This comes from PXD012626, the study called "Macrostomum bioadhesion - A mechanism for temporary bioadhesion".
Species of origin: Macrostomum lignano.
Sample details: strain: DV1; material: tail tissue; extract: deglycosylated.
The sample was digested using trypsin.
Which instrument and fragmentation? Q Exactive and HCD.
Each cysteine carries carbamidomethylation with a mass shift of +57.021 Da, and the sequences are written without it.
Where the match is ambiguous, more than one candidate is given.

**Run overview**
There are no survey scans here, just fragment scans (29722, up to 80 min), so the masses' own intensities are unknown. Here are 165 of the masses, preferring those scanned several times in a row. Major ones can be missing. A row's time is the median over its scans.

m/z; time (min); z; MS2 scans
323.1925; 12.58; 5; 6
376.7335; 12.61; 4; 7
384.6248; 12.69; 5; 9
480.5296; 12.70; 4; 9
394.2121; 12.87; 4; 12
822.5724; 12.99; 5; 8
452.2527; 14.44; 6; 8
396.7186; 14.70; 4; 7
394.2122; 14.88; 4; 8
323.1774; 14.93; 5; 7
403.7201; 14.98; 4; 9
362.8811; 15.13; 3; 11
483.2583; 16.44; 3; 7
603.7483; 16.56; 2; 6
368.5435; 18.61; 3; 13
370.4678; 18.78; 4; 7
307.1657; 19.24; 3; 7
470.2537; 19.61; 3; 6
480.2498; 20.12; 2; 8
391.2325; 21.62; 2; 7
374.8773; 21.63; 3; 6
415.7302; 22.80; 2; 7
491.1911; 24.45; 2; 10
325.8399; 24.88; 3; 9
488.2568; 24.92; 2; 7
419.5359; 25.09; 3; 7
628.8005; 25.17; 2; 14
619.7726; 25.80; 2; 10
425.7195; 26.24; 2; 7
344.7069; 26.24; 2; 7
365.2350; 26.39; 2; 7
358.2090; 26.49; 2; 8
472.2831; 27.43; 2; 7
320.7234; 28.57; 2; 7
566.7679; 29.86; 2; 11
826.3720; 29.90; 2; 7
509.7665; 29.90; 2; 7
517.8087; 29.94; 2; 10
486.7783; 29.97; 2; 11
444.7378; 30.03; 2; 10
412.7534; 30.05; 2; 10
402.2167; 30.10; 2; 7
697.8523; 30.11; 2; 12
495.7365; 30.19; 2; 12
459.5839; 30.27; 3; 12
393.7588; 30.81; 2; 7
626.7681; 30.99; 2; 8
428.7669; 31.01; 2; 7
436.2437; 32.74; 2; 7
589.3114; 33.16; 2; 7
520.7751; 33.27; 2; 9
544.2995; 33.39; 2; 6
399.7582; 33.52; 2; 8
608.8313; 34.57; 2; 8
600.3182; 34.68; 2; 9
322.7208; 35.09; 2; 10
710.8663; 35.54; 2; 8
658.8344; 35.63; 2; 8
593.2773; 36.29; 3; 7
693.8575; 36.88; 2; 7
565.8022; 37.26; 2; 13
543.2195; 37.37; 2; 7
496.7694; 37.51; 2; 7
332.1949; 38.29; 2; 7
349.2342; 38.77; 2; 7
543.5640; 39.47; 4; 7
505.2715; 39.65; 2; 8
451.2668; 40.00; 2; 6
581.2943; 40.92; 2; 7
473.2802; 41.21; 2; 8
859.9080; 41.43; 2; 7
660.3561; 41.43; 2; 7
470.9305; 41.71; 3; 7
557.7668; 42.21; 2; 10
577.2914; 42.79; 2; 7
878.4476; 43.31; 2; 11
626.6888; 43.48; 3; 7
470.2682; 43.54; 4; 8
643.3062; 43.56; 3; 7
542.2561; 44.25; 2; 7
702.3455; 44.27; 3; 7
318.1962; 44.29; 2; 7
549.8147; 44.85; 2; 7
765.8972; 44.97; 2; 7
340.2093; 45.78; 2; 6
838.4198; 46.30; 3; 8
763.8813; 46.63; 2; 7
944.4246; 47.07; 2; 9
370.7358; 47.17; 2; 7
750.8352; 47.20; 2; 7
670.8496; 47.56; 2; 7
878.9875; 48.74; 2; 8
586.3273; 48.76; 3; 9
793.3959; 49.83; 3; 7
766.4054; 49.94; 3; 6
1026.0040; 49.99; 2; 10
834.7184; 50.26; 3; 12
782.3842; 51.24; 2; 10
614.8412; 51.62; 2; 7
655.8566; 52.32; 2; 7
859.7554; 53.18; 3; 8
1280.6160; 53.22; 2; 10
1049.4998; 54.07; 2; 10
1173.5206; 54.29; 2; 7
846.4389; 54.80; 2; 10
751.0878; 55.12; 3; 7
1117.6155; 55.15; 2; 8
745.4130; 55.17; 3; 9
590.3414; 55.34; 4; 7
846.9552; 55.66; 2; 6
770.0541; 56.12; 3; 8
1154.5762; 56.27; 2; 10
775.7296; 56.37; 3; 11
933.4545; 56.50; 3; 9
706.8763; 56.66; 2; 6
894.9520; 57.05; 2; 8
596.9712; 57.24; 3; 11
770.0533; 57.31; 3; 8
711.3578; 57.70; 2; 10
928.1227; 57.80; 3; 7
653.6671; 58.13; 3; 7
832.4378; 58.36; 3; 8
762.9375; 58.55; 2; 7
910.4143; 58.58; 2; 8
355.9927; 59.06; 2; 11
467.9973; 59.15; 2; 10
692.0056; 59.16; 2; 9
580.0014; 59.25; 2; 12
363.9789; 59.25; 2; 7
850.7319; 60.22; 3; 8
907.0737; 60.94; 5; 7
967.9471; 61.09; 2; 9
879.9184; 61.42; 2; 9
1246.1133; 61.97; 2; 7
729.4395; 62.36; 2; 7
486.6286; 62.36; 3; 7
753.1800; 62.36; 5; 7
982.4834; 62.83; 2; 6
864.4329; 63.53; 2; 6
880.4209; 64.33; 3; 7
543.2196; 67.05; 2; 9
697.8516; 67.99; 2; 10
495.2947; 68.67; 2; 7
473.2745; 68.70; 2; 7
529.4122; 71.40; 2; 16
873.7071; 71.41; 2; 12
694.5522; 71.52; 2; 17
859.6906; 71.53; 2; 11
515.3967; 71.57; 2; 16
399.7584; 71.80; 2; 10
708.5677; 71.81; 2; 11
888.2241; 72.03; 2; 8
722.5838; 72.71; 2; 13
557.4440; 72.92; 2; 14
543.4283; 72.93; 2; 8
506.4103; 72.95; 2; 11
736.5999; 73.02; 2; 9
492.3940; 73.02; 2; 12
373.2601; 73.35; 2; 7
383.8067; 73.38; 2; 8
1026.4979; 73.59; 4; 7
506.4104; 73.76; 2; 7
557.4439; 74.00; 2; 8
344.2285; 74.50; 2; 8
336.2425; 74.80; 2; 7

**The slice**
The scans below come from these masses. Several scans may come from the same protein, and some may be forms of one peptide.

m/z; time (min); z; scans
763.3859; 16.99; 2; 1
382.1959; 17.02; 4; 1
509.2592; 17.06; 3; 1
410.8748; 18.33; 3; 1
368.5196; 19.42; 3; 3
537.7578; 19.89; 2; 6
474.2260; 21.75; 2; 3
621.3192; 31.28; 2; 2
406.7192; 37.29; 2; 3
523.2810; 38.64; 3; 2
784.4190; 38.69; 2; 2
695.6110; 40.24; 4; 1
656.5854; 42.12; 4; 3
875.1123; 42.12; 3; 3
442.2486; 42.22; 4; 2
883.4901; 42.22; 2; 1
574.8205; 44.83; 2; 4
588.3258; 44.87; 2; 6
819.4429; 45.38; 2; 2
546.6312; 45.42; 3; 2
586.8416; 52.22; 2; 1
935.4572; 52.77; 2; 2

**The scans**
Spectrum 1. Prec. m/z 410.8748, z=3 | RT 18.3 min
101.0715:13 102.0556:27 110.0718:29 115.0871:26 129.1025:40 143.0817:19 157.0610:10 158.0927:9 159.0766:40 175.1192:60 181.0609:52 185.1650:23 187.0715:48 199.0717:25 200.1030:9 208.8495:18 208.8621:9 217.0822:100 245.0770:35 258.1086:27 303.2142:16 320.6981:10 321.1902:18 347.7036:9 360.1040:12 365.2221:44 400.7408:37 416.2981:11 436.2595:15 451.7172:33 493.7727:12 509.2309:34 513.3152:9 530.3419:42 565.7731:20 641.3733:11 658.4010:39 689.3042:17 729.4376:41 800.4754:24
Assigned peaks: {"175.1192": "y1", "303.2142": "y2", "416.2981": "y3", "530.3419": "y4", "658.4010": "y5", "729.4376": "y6", "365.2221": "y6++", "800.4754": "y7", "400.7408": "y7++", "436.2595": "y8++", "493.7727": "y9++", "245.0770": "b2", "360.1040": "b3", "158.0927": "y1-NH3", "513.3152": "y4-NH3", "641.3733": "y5-NH3", "321.1902": "y5-NH3++", "217.0822": "a2", "115.0871": "int. AA-CO", "143.0817": "int. AA", "159.0766": "int. DA-CO", "187.0715": "int. DA", "200.1030": "int. AQ", "258.1086": "int. DAA", "101.0715": "Q immonium", "102.0556": "E immonium"}
Ranking:
#1 DEDAAAQNIKR (confidence 0.99)
From: ATP-dependent DNA helicase (A0A1I8H8S6)

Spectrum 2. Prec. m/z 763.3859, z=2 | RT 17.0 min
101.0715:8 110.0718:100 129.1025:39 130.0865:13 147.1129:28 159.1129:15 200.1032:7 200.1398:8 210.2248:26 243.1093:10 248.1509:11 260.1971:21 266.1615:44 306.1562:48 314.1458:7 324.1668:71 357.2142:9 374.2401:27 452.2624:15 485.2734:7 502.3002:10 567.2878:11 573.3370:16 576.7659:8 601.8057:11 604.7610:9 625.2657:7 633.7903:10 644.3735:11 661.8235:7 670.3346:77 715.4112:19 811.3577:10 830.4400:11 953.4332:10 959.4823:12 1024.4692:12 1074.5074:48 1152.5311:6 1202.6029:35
Assigned peaks: {"147.1129": "y1", "260.1971": "y2", "374.2401": "y3", "502.3002": "y4", "573.3370": "y5", "644.3735": "y6", "715.4112": "y7", "830.4400": "y8", "959.4823": "y9", "1074.5074": "y10", "1202.6029": "y11", "601.8057": "y11++", "670.3346": "y12++", "324.1668": "b3", "452.2624": "b4", "567.2878": "b5", "811.3577": "b7", "953.4332": "b9", "1024.4692": "b10", "1152.5311": "b11", "576.7659": "b11++", "633.7903": "b12++", "129.1025": "y1-H2O", "130.0865": "y1-NH3", "357.2142": "y3-NH3", "485.2734": "y4-NH3", "661.8235": "y12-NH3++", "306.1562": "b3-H2O", "159.1129": "a2", "200.1032": "int. AQ", "243.1093": "int. QN", "266.1615": "int. HK", "314.1458": "int. AQN", "101.0715": "Q immonium", "110.0718": "H immonium"}
Ranking:
#1 SVHKDEDAAAQNIK (confidence 0.99)
From: ATP-dependent DNA helicase (A0A1I8H8S6)

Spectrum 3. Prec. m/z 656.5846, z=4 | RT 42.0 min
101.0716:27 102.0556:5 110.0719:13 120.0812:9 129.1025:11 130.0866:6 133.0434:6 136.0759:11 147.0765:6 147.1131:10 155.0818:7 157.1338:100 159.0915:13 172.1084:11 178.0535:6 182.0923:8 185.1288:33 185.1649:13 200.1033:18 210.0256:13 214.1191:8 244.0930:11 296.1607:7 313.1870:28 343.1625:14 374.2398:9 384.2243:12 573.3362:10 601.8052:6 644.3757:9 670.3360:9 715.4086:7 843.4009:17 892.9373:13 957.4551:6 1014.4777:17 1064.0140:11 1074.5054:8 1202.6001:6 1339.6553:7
Against scan 2, this peptide measures about 1097.55 Da heavier. The peaks in common include scan 2's y3, y5, y6, y7, y10, y11, y11++ and y12++.
Assigned peaks: {"147.1131": "y1", "374.2398": "y3", "573.3362": "y5", "644.3757": "y6", "715.4086": "y7", "1074.5054": "y10", "1202.6001": "y11", "601.8052": "y11++", "1339.6553": "y12", "670.3360": "y12++", "843.4009": "y15++", "892.9373": "y16++", "957.4551": "y17++", "1014.4777": "y18++", "1064.0140": "y19++", "185.1288": "b2", "313.1870": "b3", "384.2243": "b4", "129.1025": "y1-H2O", "130.0866": "y1-NH3", "296.1607": "b3-NH3", "157.1338": "a2", "172.1084": "int. QA-CO", "200.1033": "int. QA", "214.1191": "int. VN", "244.0930": "int. NE", "343.1625": "int. VNE", "101.0716": "Q immonium", "102.0556": "E immonium", "110.0719": "H immonium", "133.0434": "C(cam) immonium"}
Ranking:
#1 AIQAIVNEVCSVHKDEDAAAQNIK (confidence 0.99)
From: ATP-dependent DNA helicase (A0A1I8H8S6)

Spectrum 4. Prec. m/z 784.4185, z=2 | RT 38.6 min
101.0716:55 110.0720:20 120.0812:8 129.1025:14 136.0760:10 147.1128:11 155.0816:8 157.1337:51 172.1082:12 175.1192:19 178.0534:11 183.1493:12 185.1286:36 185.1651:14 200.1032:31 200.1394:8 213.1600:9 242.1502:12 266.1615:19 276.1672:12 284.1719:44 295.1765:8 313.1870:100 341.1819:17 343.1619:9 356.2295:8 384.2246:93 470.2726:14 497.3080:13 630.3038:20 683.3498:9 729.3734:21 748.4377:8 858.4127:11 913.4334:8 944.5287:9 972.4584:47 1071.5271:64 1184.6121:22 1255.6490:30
Against scan 3, the neutral mass is about 1055.49 Da lighter. The peaks in common include scan 3's b2, b3, b4 and y1. Shifted by that mass: that scan's y12 to 284.1719 (y2 here).
Assigned peaks: {"147.1128": "y1", "284.1719": "y2", "470.2726": "y4", "630.3038": "y5", "729.3734": "y6", "858.4127": "y7", "972.4584": "y8", "1071.5271": "y9", "1184.6121": "y10", "1255.6490": "y11", "185.1286": "b2", "313.1870": "b3", "384.2246": "b4", "497.3080": "b5", "129.1025": "y1-H2O", "266.1615": "y2-H2O", "683.3498": "y12-H2O++", "295.1765": "b3-H2O", "157.1337": "a2", "356.2295": "a4", "172.1082": "int. QA-CO", "185.1651": "int. IV-CO", "200.1032": "int. QA", "213.1600": "int. IV", "242.1502": "int. IQ", "343.1619": "int. VNE", "101.0716": "Q immonium", "110.0720": "H immonium"}
Ranking:
#1 AIQAIVNEVCSVHK (confidence 0.99)
From: ATP-dependent DNA helicase (A0A1I8H8S6)

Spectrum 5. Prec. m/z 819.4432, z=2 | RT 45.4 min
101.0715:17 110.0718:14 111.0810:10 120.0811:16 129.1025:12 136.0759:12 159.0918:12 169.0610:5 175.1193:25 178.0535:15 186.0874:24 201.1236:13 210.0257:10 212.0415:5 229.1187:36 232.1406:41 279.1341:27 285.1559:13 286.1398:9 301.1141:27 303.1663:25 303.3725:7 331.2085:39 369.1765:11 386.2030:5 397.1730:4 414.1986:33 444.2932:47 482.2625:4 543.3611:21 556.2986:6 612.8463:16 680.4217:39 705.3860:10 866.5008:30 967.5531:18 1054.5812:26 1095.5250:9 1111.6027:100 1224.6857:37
Assigned peaks: {"175.1193": "y1", "232.1406": "y2", "331.2085": "y3", "444.2932": "y4", "543.3611": "y5", "680.4217": "y6", "866.5008": "y7", "967.5531": "y8", "1054.5812": "y9", "1111.6027": "y10", "556.2986": "y10++", "1224.6857": "y11", "612.8463": "y11++", "705.3860": "y13++", "229.1187": "b2", "286.1398": "b3", "414.1986": "b4", "1095.5250": "b10", "397.1730": "b4-NH3", "201.1236": "a2", "386.2030": "a4", "186.0874": "int. GQ", "301.1141": "int. DGQ", "101.0715": "Q immonium", "110.0718": "H immonium", "159.0918": "W immonium"}
Ranking:
#1 LDGQLGSTWHVIVGR (confidence 0.99)
From: ATP-dependent DNA helicase (A0A1I8H8S6)

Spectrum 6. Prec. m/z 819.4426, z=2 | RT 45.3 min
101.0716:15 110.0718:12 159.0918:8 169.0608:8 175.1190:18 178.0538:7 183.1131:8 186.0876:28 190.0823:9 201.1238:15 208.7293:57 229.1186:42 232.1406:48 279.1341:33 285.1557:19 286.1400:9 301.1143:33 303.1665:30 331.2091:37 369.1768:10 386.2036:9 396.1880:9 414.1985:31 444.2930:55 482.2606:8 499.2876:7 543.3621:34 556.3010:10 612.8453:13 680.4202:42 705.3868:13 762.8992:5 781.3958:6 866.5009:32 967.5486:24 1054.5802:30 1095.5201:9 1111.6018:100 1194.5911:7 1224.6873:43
The same precursor as scan 5 and at about the same time. The peaks in common include that scan's y7, y8, y9, y10, y10++, y11, y11++ and y13++.
Assigned peaks: {"175.1190": "y1", "232.1406": "y2", "331.2091": "y3", "444.2930": "y4", "543.3621": "y5", "680.4202": "y6", "866.5009": "y7", "967.5486": "y8", "1054.5802": "y9", "1111.6018": "y10", "556.3010": "y10++", "1224.6873": "y11", "612.8453": "y11++", "705.3868": "y13++", "762.8992": "y14++", "229.1186": "b2", "286.1400": "b3", "414.1985": "b4", "1095.5201": "b10", "1194.5911": "b11", "396.1880": "b4-H2O", "201.1238": "a2", "386.2036": "a4", "186.0876": "int. GQ", "301.1143": "int. DGQ", "101.0716": "Q immonium", "110.0718": "H immonium", "159.0918": "W immonium"}
Ranking:
#1 LDGQLGSTWHVIVGR (confidence 0.99)
From: ATP-dependent DNA helicase (A0A1I8H8S6)

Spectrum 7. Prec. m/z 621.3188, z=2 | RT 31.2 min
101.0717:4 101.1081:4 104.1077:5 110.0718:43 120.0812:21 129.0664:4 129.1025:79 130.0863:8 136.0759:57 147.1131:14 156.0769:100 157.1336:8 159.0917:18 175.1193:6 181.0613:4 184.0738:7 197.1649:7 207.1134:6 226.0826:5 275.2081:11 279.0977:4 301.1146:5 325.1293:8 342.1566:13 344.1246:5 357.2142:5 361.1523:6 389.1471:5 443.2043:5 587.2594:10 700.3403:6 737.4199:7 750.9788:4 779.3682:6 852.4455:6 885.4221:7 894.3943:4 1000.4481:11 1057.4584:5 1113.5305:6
Assigned peaks: {"156.0769": "y1", "342.1566": "y2", "443.2043": "y3", "587.2594": "y5", "700.3403": "y6", "885.4221": "y8", "1000.4481": "y9", "1113.5305": "y10", "357.2142": "b3", "101.1081": "a1", "301.1146": "int. DGQ", "101.0717": "Q immonium", "110.0718": "H immonium", "159.0917": "W immonium"}
Ranking:
#1 KLDGQLGSTWH (confidence 0.99)
From: ATP-dependent DNA helicase (A0A1I8H8S6)

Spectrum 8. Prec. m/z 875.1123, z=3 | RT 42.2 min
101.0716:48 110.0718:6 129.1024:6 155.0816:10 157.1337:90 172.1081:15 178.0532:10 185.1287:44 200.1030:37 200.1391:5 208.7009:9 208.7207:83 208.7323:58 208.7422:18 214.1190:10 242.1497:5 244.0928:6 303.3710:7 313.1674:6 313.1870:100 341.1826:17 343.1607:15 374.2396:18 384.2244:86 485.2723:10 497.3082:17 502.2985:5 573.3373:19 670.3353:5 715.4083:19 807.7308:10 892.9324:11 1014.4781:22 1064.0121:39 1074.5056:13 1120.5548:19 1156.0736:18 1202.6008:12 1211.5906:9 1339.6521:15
Same neutral mass as scan 3, at another charge and at about the same time. Recurring here: scan 3's y7, y10, y11, y12, y12++, y16++, y18++ and y19++.
Assigned peaks: {"374.2396": "y3", "502.2985": "y4", "573.3373": "y5", "715.4083": "y7", "1074.5056": "y10", "1202.6008": "y11", "1339.6521": "y12", "670.3353": "y12++", "892.9324": "y16++", "1014.4781": "y18++", "1064.0121": "y19++", "1120.5548": "y20++", "1156.0736": "y21++", "185.1287": "b2", "313.1870": "b3", "384.2244": "b4", "497.3082": "b5", "129.1024": "y1-H2O", "485.2723": "y4-NH3", "1211.5906": "y22-NH3++", "157.1337": "a2", "172.1081": "int. QA-CO", "200.1030": "int. QA", "214.1190": "int. VN", "242.1497": "int. IQ", "244.0928": "int. NE", "343.1607": "int. VNE", "101.0716": "Q immonium", "110.0718": "H immonium"}
Ranking:
#1 AIQAIVNEVCSVHKDEDAAAQNIK (confidence 0.99)
From: ATP-dependent DNA helicase (A0A1I8H8S6)

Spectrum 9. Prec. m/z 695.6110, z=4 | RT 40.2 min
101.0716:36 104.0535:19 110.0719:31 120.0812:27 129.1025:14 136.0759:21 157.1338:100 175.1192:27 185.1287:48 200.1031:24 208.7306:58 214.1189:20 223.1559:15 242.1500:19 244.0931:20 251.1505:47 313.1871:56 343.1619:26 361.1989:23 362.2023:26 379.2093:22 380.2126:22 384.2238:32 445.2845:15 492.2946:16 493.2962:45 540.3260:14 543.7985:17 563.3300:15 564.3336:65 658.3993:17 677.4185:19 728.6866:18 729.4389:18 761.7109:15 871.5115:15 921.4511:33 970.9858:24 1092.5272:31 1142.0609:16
Relative to scan 8, this peptide measures about 156.10 Da heavier. Recurring here: that scan's b2, b3 and b4. Moved by the same mass, divided by the ion's charge: scan 8's y4 to 658.3993 (y5 here), y5 to 729.4389 (y6 here), y7 to 871.5115 (y8 here), y16++ to 970.9858 (y17++ here), y18++ to 1092.5272 (y19++ here).
Assigned peaks: {"175.1192": "y1", "658.3993": "y5", "729.4389": "y6", "871.5115": "y8", "921.4511": "y16++", "970.9858": "y17++", "1092.5272": "y19++", "728.6866": "y19+++", "1142.0609": "y20++", "761.7109": "y20+++", "185.1287": "b2", "313.1871": "b3", "384.2238": "b4", "157.1338": "a2", "200.1031": "int. QA", "214.1189": "int. VN", "242.1500": "int. IQ", "244.0931": "int. NE", "343.1619": "int. VNE", "101.0716": "Q immonium", "110.0719": "H immonium"}
Ranking:
#1 AIQAIVNEVCSVHKDEDAAAQNIKR (confidence 0.90)
From: ATP-dependent DNA helicase (A0A1I8H8S6)

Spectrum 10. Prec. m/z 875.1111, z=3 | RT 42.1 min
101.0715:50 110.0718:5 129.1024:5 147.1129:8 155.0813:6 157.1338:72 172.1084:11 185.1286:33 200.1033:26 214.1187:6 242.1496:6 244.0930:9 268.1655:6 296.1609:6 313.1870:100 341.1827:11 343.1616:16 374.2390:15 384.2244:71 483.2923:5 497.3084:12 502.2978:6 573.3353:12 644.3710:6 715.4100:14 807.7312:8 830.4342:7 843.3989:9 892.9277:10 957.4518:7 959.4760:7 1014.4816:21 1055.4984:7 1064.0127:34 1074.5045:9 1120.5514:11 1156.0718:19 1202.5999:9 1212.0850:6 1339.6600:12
The same neutral mass as scan 3, at another charge and at about the same time. Shared peaks include that scan's y10, y11, y12, y15++, y16++, y17++, y18++ and y19++.
Assigned peaks: {"147.1129": "y1", "374.2390": "y3", "502.2978": "y4", "573.3353": "y5", "644.3710": "y6", "715.4100": "y7", "830.4342": "y8", "959.4760": "y9", "1074.5045": "y10", "1202.5999": "y11", "1339.6600": "y12", "843.3989": "y15++", "892.9277": "y16++", "957.4518": "y17++", "1014.4816": "y18++", "1064.0127": "y19++", "1120.5514": "y20++", "1156.0718": "y21++", "185.1286": "b2", "313.1870": "b3", "384.2244": "b4", "497.3084": "b5", "129.1024": "y1-H2O", "1055.4984": "y19-NH3++", "296.1609": "b3-NH3", "157.1338": "a2", "172.1084": "int. QA-CO", "200.1033": "int. QA", "214.1187": "int. VN", "242.1496": "int. IQ", "244.0930": "int. NE", "343.1616": "int. VNE", "101.0715": "Q immonium", "110.0718": "H immonium"}
Ranking:
#1 AIQAIVNEVCSVHKDEDAAAQNIK (confidence 0.99)
From: ATP-dependent DNA helicase (A0A1I8H8S6)

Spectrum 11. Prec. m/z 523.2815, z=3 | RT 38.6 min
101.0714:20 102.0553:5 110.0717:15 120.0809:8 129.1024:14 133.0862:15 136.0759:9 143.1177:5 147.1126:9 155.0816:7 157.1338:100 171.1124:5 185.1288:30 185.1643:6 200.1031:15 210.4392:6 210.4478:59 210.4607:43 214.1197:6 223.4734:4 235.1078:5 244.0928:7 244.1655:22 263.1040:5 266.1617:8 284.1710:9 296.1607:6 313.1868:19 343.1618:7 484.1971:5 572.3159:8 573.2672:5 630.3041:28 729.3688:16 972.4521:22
Same neutral mass as scan 4, in a different charge state and at about the same time. Shared peaks include scan 4's b2, b3, y1, y2, y5, y6 and y8.
Assigned peaks: {"147.1126": "y1", "284.1710": "y2", "630.3041": "y5", "729.3688": "y6", "972.4521": "y8", "185.1288": "b2", "313.1868": "b3", "129.1024": "y1-H2O", "266.1617": "y2-H2O", "296.1607": "b3-NH3", "157.1338": "a2", "200.1031": "int. QA", "214.1197": "int. VN", "244.0928": "int. NE", "343.1618": "int. VNE", "484.1971": "int. CSVH", "101.0714": "Q immonium", "102.0553": "E immonium", "110.0717": "H immonium"}
Ranking:
#1 AIQAIVNEVCSVHK (confidence 0.99)
From: ATP-dependent DNA helicase (A0A1I8H8S6)

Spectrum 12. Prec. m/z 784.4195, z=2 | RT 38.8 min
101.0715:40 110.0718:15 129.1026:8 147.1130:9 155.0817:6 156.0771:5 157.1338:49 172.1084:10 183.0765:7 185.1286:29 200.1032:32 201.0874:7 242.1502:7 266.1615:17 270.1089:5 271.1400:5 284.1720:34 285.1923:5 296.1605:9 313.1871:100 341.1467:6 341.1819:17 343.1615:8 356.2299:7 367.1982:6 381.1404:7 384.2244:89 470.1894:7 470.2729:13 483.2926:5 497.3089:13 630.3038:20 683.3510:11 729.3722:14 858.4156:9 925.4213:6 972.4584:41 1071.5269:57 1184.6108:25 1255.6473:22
The same neutral mass as scan 11, at another charge and at about the same time. Recurring here: that scan's b2, b3, y1, y2, y5, y6 and y8.
Assigned peaks: {"147.1130": "y1", "284.1720": "y2", "470.2729": "y4", "630.3038": "y5", "729.3722": "y6", "858.4156": "y7", "972.4584": "y8", "1071.5269": "y9", "1184.6108": "y10", "1255.6473": "y11", "185.1286": "b2", "313.1871": "b3", "384.2244": "b4", "497.3089": "b5", "129.1026": "y1-H2O", "266.1615": "y2-H2O", "683.3510": "y12-H2O++", "296.1605": "b3-NH3", "367.1982": "b4-NH3", "157.1338": "a2", "285.1923": "a3", "356.2299": "a4", "172.1084": "int. QA-CO", "200.1032": "int. QA", "242.1502": "int. IQ", "343.1615": "int. VNE", "101.0715": "Q immonium", "110.0718": "H immonium"}
Ranking:
#1 AIQAIVNEVCSVHK (confidence 0.99)
From: ATP-dependent DNA helicase (A0A1I8H8S6)

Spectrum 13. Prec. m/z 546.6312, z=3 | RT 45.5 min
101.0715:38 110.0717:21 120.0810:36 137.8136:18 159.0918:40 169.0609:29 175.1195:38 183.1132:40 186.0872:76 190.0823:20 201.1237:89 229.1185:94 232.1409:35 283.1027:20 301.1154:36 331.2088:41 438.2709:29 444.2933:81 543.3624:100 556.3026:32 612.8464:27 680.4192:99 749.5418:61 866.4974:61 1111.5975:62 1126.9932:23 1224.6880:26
The same neutral mass as scan 5, in a different charge state and at about the same time. Shared peaks include that scan's y4, y5, y6, y7, y10, y10++, y11 and y11++.
Assigned peaks: {"175.1195": "y1", "232.1409": "y2", "331.2088": "y3", "444.2933": "y4", "543.3624": "y5", "680.4192": "y6", "866.4974": "y7", "1111.5975": "y10", "556.3026": "y10++", "1224.6880": "y11", "612.8464": "y11++", "229.1185": "b2", "201.1237": "a2", "186.0872": "int. GQ", "301.1154": "int. DGQ", "101.0715": "Q immonium", "110.0717": "H immonium", "159.0918": "W immonium"}
Ranking:
#1 LDGQLGSTWHVIVGR (confidence 0.99)
From: ATP-dependent DNA helicase (A0A1I8H8S6)

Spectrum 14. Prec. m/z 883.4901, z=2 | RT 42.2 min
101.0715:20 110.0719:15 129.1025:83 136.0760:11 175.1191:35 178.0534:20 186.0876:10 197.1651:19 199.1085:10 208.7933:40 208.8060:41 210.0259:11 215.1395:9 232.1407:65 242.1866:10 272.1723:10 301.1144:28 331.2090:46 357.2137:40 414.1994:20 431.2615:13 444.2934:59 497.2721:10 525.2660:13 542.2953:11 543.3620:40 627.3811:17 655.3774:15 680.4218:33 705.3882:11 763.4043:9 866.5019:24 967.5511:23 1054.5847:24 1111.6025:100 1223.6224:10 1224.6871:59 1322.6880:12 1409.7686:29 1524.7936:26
Against scan 5, this peptide measures about 128.09 Da heavier. Shared peaks include scan 5's y5, y6, y7, y8, y9, y10, y11 and y13++. Moved by the same mass: that scan's b2 to 357.2137 (b3 here), b4 to 542.2953 (b5 here), b10 to 1223.6224 (b11 here).
Assigned peaks: {"175.1191": "y1", "232.1407": "y2", "331.2090": "y3", "444.2934": "y4", "543.3620": "y5", "680.4218": "y6", "866.5019": "y7", "967.5511": "y8", "1054.5847": "y9", "1111.6025": "y10", "1224.6871": "y11", "1409.7686": "y13", "705.3882": "y13++", "1524.7936": "y14", "242.1866": "b2", "357.2137": "b3", "542.2953": "b5", "655.3774": "b6", "1223.6224": "b11", "1322.6880": "b12", "525.2660": "b5-NH3", "627.3811": "a6", "186.0876": "int. GQ", "301.1144": "int. DGQ", "414.1994": "int. LDGQ", "101.0715": "Q immonium", "110.0719": "H immonium"}
Ranking:
#1 KLDGQLGSTWHVIVGR (confidence 0.99)
From: ATP-dependent DNA helicase (A0A1I8H8S6)

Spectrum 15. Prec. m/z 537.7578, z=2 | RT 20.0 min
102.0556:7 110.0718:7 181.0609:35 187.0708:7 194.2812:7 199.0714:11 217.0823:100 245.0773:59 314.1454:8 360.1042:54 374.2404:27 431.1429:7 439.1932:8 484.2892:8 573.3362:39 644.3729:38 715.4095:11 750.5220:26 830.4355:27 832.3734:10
Relative to scan 1, the neutral mass is about 156.10 Da lighter. Recurring here: that scan's b2 and b3. Moved by the same mass: that scan's y4 to 374.2404 (y3 here), y6 to 573.3362 (y5 here), y7 to 644.3729 (y6 here).
Assigned peaks: {"374.2404": "y3", "573.3362": "y5", "644.3729": "y6", "715.4095": "y7", "830.4355": "y8", "245.0773": "b2", "360.1042": "b3", "431.1429": "b4", "484.2892": "y4-H2O", "217.0823": "a2", "187.0708": "int. DA", "314.1454": "int. AQN", "102.0556": "E immonium"}
Ranking:
#1 DEDAAAQNIK (confidence 0.99)
From: ATP-dependent DNA helicase (A0A1I8H8S6)

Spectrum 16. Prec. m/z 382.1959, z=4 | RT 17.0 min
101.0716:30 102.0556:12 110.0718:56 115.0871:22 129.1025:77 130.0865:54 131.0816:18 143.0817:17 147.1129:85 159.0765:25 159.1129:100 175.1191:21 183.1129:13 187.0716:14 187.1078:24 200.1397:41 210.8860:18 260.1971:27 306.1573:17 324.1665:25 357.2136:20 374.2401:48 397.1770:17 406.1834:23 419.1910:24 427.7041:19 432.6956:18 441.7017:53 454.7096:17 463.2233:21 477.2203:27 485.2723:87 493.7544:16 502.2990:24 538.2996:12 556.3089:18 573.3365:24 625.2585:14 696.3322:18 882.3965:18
Same neutral mass as scan 2, at another charge and at about the same time. The peaks in common include that scan's b3, y1, y2, y3, y4 and y5.
Assigned peaks: {"147.1129": "y1", "260.1971": "y2", "374.2401": "y3", "502.2990": "y4", "573.3365": "y5", "187.1078": "b2", "324.1665": "b3", "696.3322": "b6", "406.1834": "b7++", "882.3965": "b8", "441.7017": "b8++", "477.2203": "b9++", "129.1025": "y1-H2O", "130.0865": "y1-NH3", "357.2136": "y3-NH3", "485.2723": "y4-NH3", "556.3089": "y5-NH3", "306.1573": "b3-H2O", "397.1770": "b7-H2O++", "432.6956": "b8-H2O++", "159.1129": "a2", "115.0871": "int. AA-CO", "143.0817": "int. AA", "159.0765": "int. DA-CO", "187.0716": "int. DA", "101.0716": "Q immonium", "102.0556": "E immonium", "110.0718": "H immonium"}
Ranking:
#1 SVHKDEDAAAQNIK (confidence 0.99)
From: ATP-dependent DNA helicase (A0A1I8H8S6)

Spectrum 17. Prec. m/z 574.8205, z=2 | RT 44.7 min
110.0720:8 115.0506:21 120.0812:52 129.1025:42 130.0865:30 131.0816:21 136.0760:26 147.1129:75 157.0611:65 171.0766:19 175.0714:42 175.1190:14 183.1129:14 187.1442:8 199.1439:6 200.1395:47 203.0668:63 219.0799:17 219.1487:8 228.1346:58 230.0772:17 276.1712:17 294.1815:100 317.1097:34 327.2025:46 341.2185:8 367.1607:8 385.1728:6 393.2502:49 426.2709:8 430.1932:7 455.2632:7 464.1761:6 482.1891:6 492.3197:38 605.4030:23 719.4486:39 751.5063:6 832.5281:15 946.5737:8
Assigned peaks: {"147.1129": "y1", "294.1815": "y2", "393.2502": "y3", "492.3197": "y4", "605.4030": "y5", "719.4486": "y6", "832.5281": "y7", "946.5737": "y8", "203.0668": "b2", "317.1097": "b3", "430.1932": "b4", "129.1025": "y1-H2O", "130.0865": "y1-NH3", "276.1712": "y2-H2O", "175.0714": "a2", "199.1439": "int. VV", "200.1395": "int. NL-CO", "228.1346": "int. NL", "230.0772": "int. DN", "327.2025": "int. NIV", "341.2185": "int. LNI", "426.2709": "int. NIVV", "455.2632": "int. NLNI", "120.0812": "F immonium"}
Ranking:
#1 SDNLNIVVFK (confidence 0.99)
From: ATP-dependent DNA helicase (A0A1I8H8S6)

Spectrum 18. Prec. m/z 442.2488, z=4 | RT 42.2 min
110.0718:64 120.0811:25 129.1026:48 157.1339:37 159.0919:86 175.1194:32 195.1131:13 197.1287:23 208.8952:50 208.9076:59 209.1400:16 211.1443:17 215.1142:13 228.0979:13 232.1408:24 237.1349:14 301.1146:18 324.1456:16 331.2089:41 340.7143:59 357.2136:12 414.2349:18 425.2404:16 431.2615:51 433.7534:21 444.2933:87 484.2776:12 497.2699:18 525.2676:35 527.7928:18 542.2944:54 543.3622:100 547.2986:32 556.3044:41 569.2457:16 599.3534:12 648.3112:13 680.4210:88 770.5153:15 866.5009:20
The same neutral mass as scan 14, in a different charge state and at about the same time. Shared peaks include scan 14's b5, y1, y2, y3, y4, y5, y6 and y7.
Assigned peaks: {"175.1194": "y1", "232.1408": "y2", "331.2089": "y3", "444.2933": "y4", "543.3622": "y5", "680.4210": "y6", "340.7143": "y6++", "866.5009": "y7", "433.7534": "y7++", "484.2776": "y8++", "527.7928": "y9++", "556.3044": "y10++", "357.2136": "b3", "414.2349": "b4", "542.2944": "b5", "215.1142": "y2-NH3", "425.2404": "y7-NH3++", "547.2986": "y10-H2O++", "525.2676": "b5-NH3", "209.1400": "int. HV-CO", "237.1349": "int. HV", "301.1146": "int. DGQ", "324.1456": "int. WH", "110.0718": "H immonium", "159.0919": "W immonium"}
Ranking:
#1 KLDGQLGSTWHVIVGR (confidence 0.99)
From: ATP-dependent DNA helicase (A0A1I8H8S6)

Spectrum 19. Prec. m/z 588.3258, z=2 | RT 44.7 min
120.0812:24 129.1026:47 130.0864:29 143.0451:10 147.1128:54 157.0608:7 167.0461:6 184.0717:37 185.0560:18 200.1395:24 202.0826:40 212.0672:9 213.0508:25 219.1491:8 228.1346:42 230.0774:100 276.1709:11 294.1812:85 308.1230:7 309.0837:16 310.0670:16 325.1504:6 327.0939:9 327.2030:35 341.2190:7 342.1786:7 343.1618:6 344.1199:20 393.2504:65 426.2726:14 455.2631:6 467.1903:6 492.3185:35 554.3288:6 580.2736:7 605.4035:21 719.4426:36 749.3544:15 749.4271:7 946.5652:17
Assigned peaks: {"147.1128": "y1", "294.1812": "y2", "393.2504": "y3", "492.3185": "y4", "605.4035": "y5", "719.4426": "y6", "946.5652": "y8", "230.0774": "b2", "344.1199": "b3", "129.1026": "y1-H2O", "130.0864": "y1-NH3", "276.1709": "y2-H2O", "212.0672": "b2-H2O", "213.0508": "b2-NH3", "327.0939": "b3-NH3", "202.0826": "a2", "200.1395": "int. NL-CO", "228.1346": "int. NL", "327.2030": "int. NIV", "341.2190": "int. LNI", "342.1786": "int. NLN", "343.1618": "int. DNL", "426.2726": "int. NIVV", "455.2631": "int. NLNI", "120.0812": "F immonium"}
Ranking:
#1 NDNLNIVVFK (confidence 0.99)
From: a variant or close relative of ATP-dependent DNA helicase (A0A1I8H8S6)

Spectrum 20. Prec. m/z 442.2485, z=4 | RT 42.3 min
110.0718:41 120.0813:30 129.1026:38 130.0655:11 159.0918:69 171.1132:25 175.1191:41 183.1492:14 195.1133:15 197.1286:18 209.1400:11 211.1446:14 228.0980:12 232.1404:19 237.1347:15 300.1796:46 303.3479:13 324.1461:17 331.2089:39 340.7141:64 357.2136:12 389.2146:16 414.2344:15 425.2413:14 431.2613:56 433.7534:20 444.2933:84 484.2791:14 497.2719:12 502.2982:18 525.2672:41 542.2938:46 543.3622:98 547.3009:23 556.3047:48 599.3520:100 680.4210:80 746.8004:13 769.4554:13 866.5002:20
Same neutral mass as scan 14, at another charge and at about the same time. The peaks in common include that scan's b5, y1, y2, y3, y4, y5, y6 and y7.
Assigned peaks: {"175.1191": "y1", "232.1404": "y2", "331.2089": "y3", "444.2933": "y4", "543.3622": "y5", "680.4210": "y6", "340.7141": "y6++", "866.5002": "y7", "433.7534": "y7++", "484.2791": "y8++", "556.3047": "y10++", "357.2136": "b3", "414.2344": "b4", "542.2938": "b5", "425.2413": "y7-NH3++", "547.3009": "y10-H2O++", "525.2672": "b5-NH3", "171.1132": "int. LG", "209.1400": "int. HV-CO", "237.1347": "int. HV", "324.1461": "int. WH", "110.0718": "H immonium", "159.0918": "W immonium"}
Ranking:
#1 KLDGQLGSTWHVIVGR (confidence 0.99)
From: ATP-dependent DNA helicase (A0A1I8H8S6)

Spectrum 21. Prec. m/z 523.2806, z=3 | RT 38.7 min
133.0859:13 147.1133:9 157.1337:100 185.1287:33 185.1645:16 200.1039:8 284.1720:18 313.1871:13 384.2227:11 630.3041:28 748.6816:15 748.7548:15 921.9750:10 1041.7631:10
The same neutral mass as scan 4, at another charge and at about the same time. Shared peaks include scan 4's b2, b3, b4, y1, y2 and y5.
Assigned peaks: {"147.1133": "y1", "284.1720": "y2", "630.3041": "y5", "185.1287": "b2", "313.1871": "b3", "384.2227": "b4", "157.1337": "a2", "200.1039": "int. QA"}
Ranking:
#1 AIQAIVNEVCSVHK (confidence 0.90)
From: ATP-dependent DNA helicase (A0A1I8H8S6)

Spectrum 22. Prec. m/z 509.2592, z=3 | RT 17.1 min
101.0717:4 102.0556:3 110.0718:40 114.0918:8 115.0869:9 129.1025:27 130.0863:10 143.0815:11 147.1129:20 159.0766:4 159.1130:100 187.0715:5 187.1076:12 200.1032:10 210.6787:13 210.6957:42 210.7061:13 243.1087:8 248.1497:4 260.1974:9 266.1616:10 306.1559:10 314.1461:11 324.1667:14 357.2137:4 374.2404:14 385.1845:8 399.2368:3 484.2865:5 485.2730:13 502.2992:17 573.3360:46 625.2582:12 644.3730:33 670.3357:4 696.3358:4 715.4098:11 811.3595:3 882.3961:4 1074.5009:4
The same neutral mass as scan 16, at another charge and at about the same time. Recurring here: scan 16's b3, b6, b8, y1, y2, y3, y4 and y5.
Assigned peaks: {"147.1129": "y1", "260.1974": "y2", "374.2404": "y3", "502.2992": "y4", "573.3360": "y5", "644.3730": "y6", "715.4098": "y7", "1074.5009": "y10", "670.3357": "y12++", "187.1076": "b2", "324.1667": "b3", "696.3358": "b6", "811.3595": "b7", "882.3961": "b8", "129.1025": "y1-H2O", "130.0863": "y1-NH3", "357.2137": "y3-NH3", "484.2865": "y4-H2O", "485.2730": "y4-NH3", "306.1559": "b3-H2O", "159.1130": "a2", "115.0869": "int. AA-CO", "143.0815": "int. AA", "159.0766": "int. DA-CO", "187.0715": "int. DA", "200.1032": "int. AQ", "243.1087": "int. QN", "266.1616": "int. HK", "314.1461": "int. AQN", "385.1845": "int. AAQN", "101.0717": "Q immonium", "102.0556": "E immonium", "110.0718": "H immonium"}
Ranking:
#1 SVHKDEDAAAQNIK (confidence 0.99)
From: ATP-dependent DNA helicase (A0A1I8H8S6)

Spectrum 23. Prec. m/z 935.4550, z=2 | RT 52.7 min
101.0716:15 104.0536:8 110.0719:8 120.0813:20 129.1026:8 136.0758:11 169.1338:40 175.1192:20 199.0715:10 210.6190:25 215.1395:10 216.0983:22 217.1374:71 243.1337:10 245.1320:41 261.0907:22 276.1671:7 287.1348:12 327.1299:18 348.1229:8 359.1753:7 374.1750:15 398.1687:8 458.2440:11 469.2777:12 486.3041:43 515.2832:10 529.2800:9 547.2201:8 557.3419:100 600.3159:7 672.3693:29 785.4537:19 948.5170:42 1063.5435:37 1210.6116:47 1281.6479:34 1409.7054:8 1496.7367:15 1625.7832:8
Assigned peaks: {"175.1192": "y1", "276.1671": "y2", "486.3041": "y4", "557.3419": "y5", "672.3693": "y6", "785.4537": "y7", "948.5170": "y8", "1063.5435": "y9", "1210.6116": "y10", "1281.6479": "y11", "1409.7054": "y12", "1496.7367": "y13", "1625.7832": "y14", "245.1320": "b2", "374.1750": "b3", "469.2777": "y4-NH3", "217.1374": "a2", "215.1395": "int. LT", "216.0983": "int. SQ", "261.0907": "int. ME", "287.1348": "int. SQA", "348.1229": "int. MES", "101.0716": "Q immonium", "104.0536": "M immonium", "120.0813": "F immonium", "136.0758": "Y immonium"}
Ranking:
#1 IMESQAFDYLDAPLTR (confidence 0.99)
From: ATP-dependent DNA helicase (A0A1I8H8S6)

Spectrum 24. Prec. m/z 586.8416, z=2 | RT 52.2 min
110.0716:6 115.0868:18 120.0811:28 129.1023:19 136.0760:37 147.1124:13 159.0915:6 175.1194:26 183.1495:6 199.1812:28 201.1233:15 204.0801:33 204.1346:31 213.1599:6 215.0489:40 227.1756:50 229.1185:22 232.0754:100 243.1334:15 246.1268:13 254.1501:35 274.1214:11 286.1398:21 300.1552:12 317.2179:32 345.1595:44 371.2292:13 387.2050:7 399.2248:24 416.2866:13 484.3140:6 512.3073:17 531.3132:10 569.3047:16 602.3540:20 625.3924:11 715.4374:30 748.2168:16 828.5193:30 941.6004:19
Assigned peaks: {"147.1124": "y1", "204.1346": "y2", "317.2179": "y3", "416.2866": "y4", "531.3132": "y5", "602.3540": "y6", "715.4374": "y7", "828.5193": "y8", "941.6004": "y9", "232.0754": "b2", "345.1595": "b3", "129.1023": "y1-H2O", "204.0801": "a2", "199.1812": "int. LL-CO", "213.1599": "int. VI", "227.1756": "int. LL", "246.1268": "int. CL-CO", "274.1214": "int. CL", "286.1398": "int. ADV", "300.1552": "int. LAD", "387.2050": "int. CLL", "399.2248": "int. LADV"}
Ranking:
#1 ACLLLADVIGK (confidence 0.99)
From: Choline/carnitine acyltransferase domain-containing protein (BOX15_Mlig025958g1, A0A267ESN7)

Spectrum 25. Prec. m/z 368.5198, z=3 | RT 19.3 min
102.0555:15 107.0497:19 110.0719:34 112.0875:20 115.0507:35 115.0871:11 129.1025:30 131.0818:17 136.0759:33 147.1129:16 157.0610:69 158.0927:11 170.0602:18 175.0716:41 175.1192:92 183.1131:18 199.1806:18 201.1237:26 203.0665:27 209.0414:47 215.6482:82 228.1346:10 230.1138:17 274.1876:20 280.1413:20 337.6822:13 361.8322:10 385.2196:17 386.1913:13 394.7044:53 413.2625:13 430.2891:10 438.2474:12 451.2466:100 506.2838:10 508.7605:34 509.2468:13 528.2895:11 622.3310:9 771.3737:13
Assigned peaks: {"175.1192": "y1", "430.2891": "y3", "215.6482": "y3++", "337.6822": "y5++", "394.7044": "y6++", "451.2466": "y7++", "508.7605": "y8++", "203.0665": "b2", "158.0927": "y1-NH3", "413.2625": "y3-NH3", "528.2895": "y4-NH3", "771.3737": "y6-NH3", "386.1913": "y6-NH3++", "175.0716": "a2", "228.1346": "int. LN", "102.0555": "E immonium", "112.0875": "R-NH3 immonium"}
Ranking:
#1 SDLNEDVRR (confidence 0.99)
From: ATP-dependent DNA helicase (A0A1I8H8S6)

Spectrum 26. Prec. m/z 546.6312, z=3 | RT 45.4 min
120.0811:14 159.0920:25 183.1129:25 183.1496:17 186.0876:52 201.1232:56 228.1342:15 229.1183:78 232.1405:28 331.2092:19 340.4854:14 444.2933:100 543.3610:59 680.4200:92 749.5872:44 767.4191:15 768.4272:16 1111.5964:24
The same precursor as scan 13 and at about the same time. Recurring here: that scan's b2, y2, y3, y4, y5, y6 and y10.
Assigned peaks: {"232.1405": "y2", "331.2092": "y3", "444.2933": "y4", "543.3610": "y5", "680.4200": "y6", "1111.5964": "y10", "229.1183": "b2", "201.1232": "a2", "186.0876": "int. GQ", "159.0920": "W immonium"}
Ranking:
#1 LDGQLGSTWHVIVGR (confidence 0.99)
From: ATP-dependent DNA helicase (A0A1I8H8S6)

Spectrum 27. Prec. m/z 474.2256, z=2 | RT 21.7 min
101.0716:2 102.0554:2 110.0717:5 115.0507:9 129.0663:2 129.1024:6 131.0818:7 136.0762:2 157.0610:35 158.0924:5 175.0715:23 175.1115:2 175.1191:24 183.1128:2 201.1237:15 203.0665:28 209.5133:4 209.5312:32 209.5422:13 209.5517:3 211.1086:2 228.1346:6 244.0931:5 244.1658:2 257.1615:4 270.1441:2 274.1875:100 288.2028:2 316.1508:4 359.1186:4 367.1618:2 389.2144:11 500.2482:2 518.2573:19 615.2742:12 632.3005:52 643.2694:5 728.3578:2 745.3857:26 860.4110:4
Compared with scan 25, the neutral mass is about 156.10 Da lighter. Shared peaks include that scan's b2 and y1. Moved by the same mass: scan 25's y3 to 274.1875 (y2 here).
Assigned peaks: {"175.1191": "y1", "274.1875": "y2", "389.2144": "y3", "518.2573": "y4", "632.3005": "y5", "745.3857": "y6", "860.4110": "y7", "203.0665": "b2", "316.1508": "b3", "158.0924": "y1-NH3", "257.1615": "y2-NH3", "500.2482": "y4-H2O", "615.2742": "y5-NH3", "728.3578": "y6-NH3", "175.0715": "a2", "228.1346": "int. LN", "244.0931": "int. NE", "359.1186": "int. NED", "102.0554": "E immonium"}
Ranking:
#1 SDLNEDVR (confidence 0.99)
From: ATP-dependent DNA helicase (A0A1I8H8S6)

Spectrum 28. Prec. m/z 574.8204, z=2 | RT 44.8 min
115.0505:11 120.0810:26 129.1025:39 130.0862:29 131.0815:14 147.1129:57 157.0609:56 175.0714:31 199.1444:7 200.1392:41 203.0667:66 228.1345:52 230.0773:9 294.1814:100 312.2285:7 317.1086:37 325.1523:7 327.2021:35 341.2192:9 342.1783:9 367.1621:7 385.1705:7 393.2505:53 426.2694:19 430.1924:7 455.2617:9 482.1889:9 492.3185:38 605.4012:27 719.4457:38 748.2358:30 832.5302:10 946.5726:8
Same precursor as scan 17 and at about the same time. Shared peaks include scan 17's y1, y2, y3, y4, y5, y6, y7 and y8.
Assigned peaks: {"147.1129": "y1", "294.1814": "y2", "393.2505": "y3", "492.3185": "y4", "605.4012": "y5", "719.4457": "y6", "832.5302": "y7", "946.5726": "y8", "203.0667": "b2", "317.1086": "b3", "430.1924": "b4", "129.1025": "y1-H2O", "130.0862": "y1-NH3", "175.0714": "a2", "199.1444": "int. VV", "200.1392": "int. NL-CO", "228.1345": "int. NL", "230.0773": "int. DN", "312.2285": "int. IVV", "327.2021": "int. NIV", "341.2192": "int. LNI", "342.1783": "int. NLN", "426.2694": "int. NIVV", "455.2617": "int. NLNI", "120.0810": "F immonium"}
Ranking:
#1 SDNLNIVVFK (confidence 0.99)
From: ATP-dependent DNA helicase (A0A1I8H8S6)

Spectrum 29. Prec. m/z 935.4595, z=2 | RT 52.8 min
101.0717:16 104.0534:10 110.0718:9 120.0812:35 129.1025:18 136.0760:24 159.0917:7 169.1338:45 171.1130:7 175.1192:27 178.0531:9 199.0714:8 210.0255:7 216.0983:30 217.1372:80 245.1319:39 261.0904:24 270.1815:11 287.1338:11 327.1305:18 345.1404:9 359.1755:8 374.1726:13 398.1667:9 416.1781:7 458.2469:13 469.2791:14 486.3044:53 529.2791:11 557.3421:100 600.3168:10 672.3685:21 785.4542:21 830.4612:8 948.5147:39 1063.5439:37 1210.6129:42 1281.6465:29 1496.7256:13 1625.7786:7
Same precursor as scan 23 and at about the same time. The peaks in common include that scan's y5, y6, y7, y8, y9, y10, y11 and y14.
Assigned peaks: {"175.1192": "y1", "486.3044": "y4", "557.3421": "y5", "672.3685": "y6", "785.4542": "y7", "948.5147": "y8", "1063.5439": "y9", "1210.6129": "y10", "1281.6465": "y11", "1625.7786": "y14", "245.1319": "b2", "374.1726": "b3", "469.2791": "y4-NH3", "217.1372": "a2", "216.0983": "int. SQ", "261.0904": "int. ME", "287.1338": "int. SQA", "327.1305": "int. ESQ-H2O", "345.1404": "int. ESQ", "416.1781": "int. ESQA", "101.0717": "Q immonium", "104.0534": "M immonium", "120.0812": "F immonium", "136.0760": "Y immonium"}
Ranking:
#1 IMESQAFDYLDAPLTR (confidence 0.99)
From: ATP-dependent DNA helicase (A0A1I8H8S6)

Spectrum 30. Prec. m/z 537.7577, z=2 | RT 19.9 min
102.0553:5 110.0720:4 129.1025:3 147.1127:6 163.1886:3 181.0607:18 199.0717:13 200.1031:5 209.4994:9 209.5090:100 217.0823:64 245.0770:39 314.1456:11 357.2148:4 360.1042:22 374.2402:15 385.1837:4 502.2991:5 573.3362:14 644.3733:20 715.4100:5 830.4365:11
The same precursor as scan 15 and at about the same time. The peaks in common include scan 15's b2, b3, y3, y5, y6, y7 and y8.
Assigned peaks: {"147.1127": "y1", "374.2402": "y3", "502.2991": "y4", "573.3362": "y5", "644.3733": "y6", "715.4100": "y7", "830.4365": "y8", "245.0770": "b2", "360.1042": "b3", "129.1025": "y1-H2O", "357.2148": "y3-NH3", "217.0823": "a2", "200.1031": "int. AQ", "314.1456": "int. AQN", "385.1837": "int. AAQN", "102.0553": "E immonium"}
Ranking:
#1 DEDAAAQNIK (confidence 0.99)
From: ATP-dependent DNA helicase (A0A1I8H8S6)

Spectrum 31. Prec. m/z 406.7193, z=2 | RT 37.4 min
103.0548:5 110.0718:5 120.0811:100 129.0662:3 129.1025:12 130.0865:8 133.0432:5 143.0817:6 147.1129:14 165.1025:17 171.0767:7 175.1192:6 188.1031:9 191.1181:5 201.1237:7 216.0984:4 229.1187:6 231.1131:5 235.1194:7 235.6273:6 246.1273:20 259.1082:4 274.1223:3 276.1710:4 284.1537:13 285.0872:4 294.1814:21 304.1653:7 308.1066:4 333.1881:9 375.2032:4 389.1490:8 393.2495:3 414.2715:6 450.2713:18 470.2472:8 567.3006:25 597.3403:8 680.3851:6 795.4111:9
Assigned peaks: {"147.1129": "y1", "294.1814": "y2", "393.2495": "y3", "450.2713": "y4", "597.3403": "y5", "216.0984": "b2", "129.1025": "y1-H2O", "130.0865": "y1-NH3", "276.1710": "y2-H2O", "188.1031": "a2", "304.1653": "int. FGV", "120.0811": "F immonium"}
Ranking:
#1 NTFGVFK (confidence 0.99)
From: ATP-dependent DNA helicase (A0A1I8H8S6)
Apparently also in the isolation window: FCIDLPHSAR, 3+, precursor 405.87. Ions: y1 175.1192, b2 308.1066, y3 333.1881, y4 470.2472, y5 567.3006, y6 680.3851, y7 795.4111

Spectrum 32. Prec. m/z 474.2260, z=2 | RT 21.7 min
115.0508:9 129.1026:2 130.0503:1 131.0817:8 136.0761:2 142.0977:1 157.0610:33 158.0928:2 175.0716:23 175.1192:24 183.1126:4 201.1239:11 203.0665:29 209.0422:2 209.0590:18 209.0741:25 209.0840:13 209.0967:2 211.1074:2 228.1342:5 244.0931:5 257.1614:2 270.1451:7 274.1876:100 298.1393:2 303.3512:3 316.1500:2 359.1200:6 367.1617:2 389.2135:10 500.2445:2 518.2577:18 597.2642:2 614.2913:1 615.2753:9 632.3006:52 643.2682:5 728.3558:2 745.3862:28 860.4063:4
Same precursor as scan 27 and at about the same time. The peaks in common include scan 27's b3, y1, y2, y3, y4, y5, y6 and y7.
Assigned peaks: {"175.1192": "y1", "274.1876": "y2", "389.2135": "y3", "518.2577": "y4", "632.3006": "y5", "745.3862": "y6", "860.4063": "y7", "203.0665": "b2", "316.1500": "b3", "158.0928": "y1-NH3", "257.1614": "y2-NH3", "500.2445": "y4-H2O", "614.2913": "y5-H2O", "615.2753": "y5-NH3", "728.3558": "y6-NH3", "298.1393": "b3-H2O", "175.0716": "a2", "228.1342": "int. LN", "244.0931": "int. NE", "359.1200": "int. NED"}
Ranking:
#1 SDLNEDVR (confidence 0.99)
From: ATP-dependent DNA helicase (A0A1I8H8S6)

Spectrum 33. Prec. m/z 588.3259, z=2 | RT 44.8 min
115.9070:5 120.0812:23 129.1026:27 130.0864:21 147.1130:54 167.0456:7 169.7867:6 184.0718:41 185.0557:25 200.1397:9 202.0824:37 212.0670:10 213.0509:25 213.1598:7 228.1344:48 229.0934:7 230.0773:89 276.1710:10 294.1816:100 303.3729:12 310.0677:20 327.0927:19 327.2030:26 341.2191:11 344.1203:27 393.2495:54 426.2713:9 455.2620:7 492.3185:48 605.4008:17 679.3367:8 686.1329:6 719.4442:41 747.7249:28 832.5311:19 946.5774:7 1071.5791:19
Same precursor as scan 19 and at about the same time. The peaks in common include that scan's b3, y1, y2, y3, y4, y5, y6 and y8.
Assigned peaks: {"147.1130": "y1", "294.1816": "y2", "393.2495": "y3", "492.3185": "y4", "605.4008": "y5", "719.4442": "y6", "832.5311": "y7", "946.5774": "y8", "230.0773": "b2", "344.1203": "b3", "129.1026": "y1-H2O", "130.0864": "y1-NH3", "276.1710": "y2-H2O", "212.0670": "b2-H2O", "213.0509": "b2-NH3", "327.0927": "b3-NH3", "202.0824": "a2", "200.1397": "int. NL-CO", "213.1598": "int. IV", "228.1344": "int. NL", "327.2030": "int. NIV", "341.2191": "int. LNI", "426.2713": "int. NIVV", "455.2620": "int. NLNI", "120.0812": "F immonium"}
Ranking:
#1 NDNLNIVVFK (confidence 0.99)
From: a variant or close relative of ATP-dependent DNA helicase (A0A1I8H8S6)

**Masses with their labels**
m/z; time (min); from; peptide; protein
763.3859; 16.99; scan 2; SVHKDEDAAAQNIK; ATP-dependent DNA helicase (A0A1I8H8S6)
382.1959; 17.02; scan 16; SVHKDEDAAAQNIK; ATP-dependent DNA helicase (A0A1I8H8S6)
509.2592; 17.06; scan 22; SVHKDEDAAAQNIK; ATP-dependent DNA helicase (A0A1I8H8S6)
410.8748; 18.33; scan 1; DEDAAAQNIKR; ATP-dependent DNA helicase (A0A1I8H8S6)
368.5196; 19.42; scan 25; SDLNEDVRR; ATP-dependent DNA helicase (A0A1I8H8S6)
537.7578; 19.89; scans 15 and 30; DEDAAAQNIK; ATP-dependent DNA helicase (A0A1I8H8S6)
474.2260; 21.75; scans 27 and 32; SDLNEDVR; ATP-dependent DNA helicase (A0A1I8H8S6)
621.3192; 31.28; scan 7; KLDGQLGSTWH; ATP-dependent DNA helicase (A0A1I8H8S6)
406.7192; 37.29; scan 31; NTFGVFK; ATP-dependent DNA helicase (A0A1I8H8S6)
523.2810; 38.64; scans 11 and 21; AIQAIVNEVCSVHK; ATP-dependent DNA helicase (A0A1I8H8S6)
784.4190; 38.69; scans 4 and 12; AIQAIVNEVCSVHK; ATP-dependent DNA helicase (A0A1I8H8S6)
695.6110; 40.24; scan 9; AIQAIVNEVCSVHKDEDAAAQNIKR; ATP-dependent DNA helicase (A0A1I8H8S6)
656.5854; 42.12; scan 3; AIQAIVNEVCSVHKDEDAAAQNIK; ATP-dependent DNA helicase (A0A1I8H8S6)
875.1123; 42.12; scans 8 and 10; AIQAIVNEVCSVHKDEDAAAQNIK; ATP-dependent DNA helicase (A0A1I8H8S6)
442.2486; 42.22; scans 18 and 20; KLDGQLGSTWHVIVGR; ATP-dependent DNA helicase (A0A1I8H8S6)
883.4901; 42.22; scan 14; KLDGQLGSTWHVIVGR; ATP-dependent DNA helicase (A0A1I8H8S6)
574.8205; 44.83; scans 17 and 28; SDNLNIVVFK; ATP-dependent DNA helicase (A0A1I8H8S6)
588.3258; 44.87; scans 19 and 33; NDNLNIVVFK; a variant or close relative of ATP-dependent DNA helicase (A0A1I8H8S6)
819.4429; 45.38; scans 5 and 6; LDGQLGSTWHVIVGR; ATP-dependent DNA helicase (A0A1I8H8S6)
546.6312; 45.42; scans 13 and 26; LDGQLGSTWHVIVGR; ATP-dependent DNA helicase (A0A1I8H8S6)
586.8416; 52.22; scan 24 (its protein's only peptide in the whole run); ACLLLADVIGK; Choline/carnitine acyltransferase domain-containing protein (A0A267ESN7) (rests on one peptide)
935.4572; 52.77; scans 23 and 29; IMESQAFDYLDAPLTR; ATP-dependent DNA helicase (A0A1I8H8S6)

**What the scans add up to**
- Scans 1, 2, 3, 4, 5, 6, 7, 8, 9, 10, 11, 12, 13, 14, 15, 16, 17, 18, 19, 20, 21, 22, 23, 25, 26, 27, 28, 29, 30, 31, 32 and 33: 15 peptides of ATP-dependent DNA helicase (A0A1I8H8S6) or of its close relatives.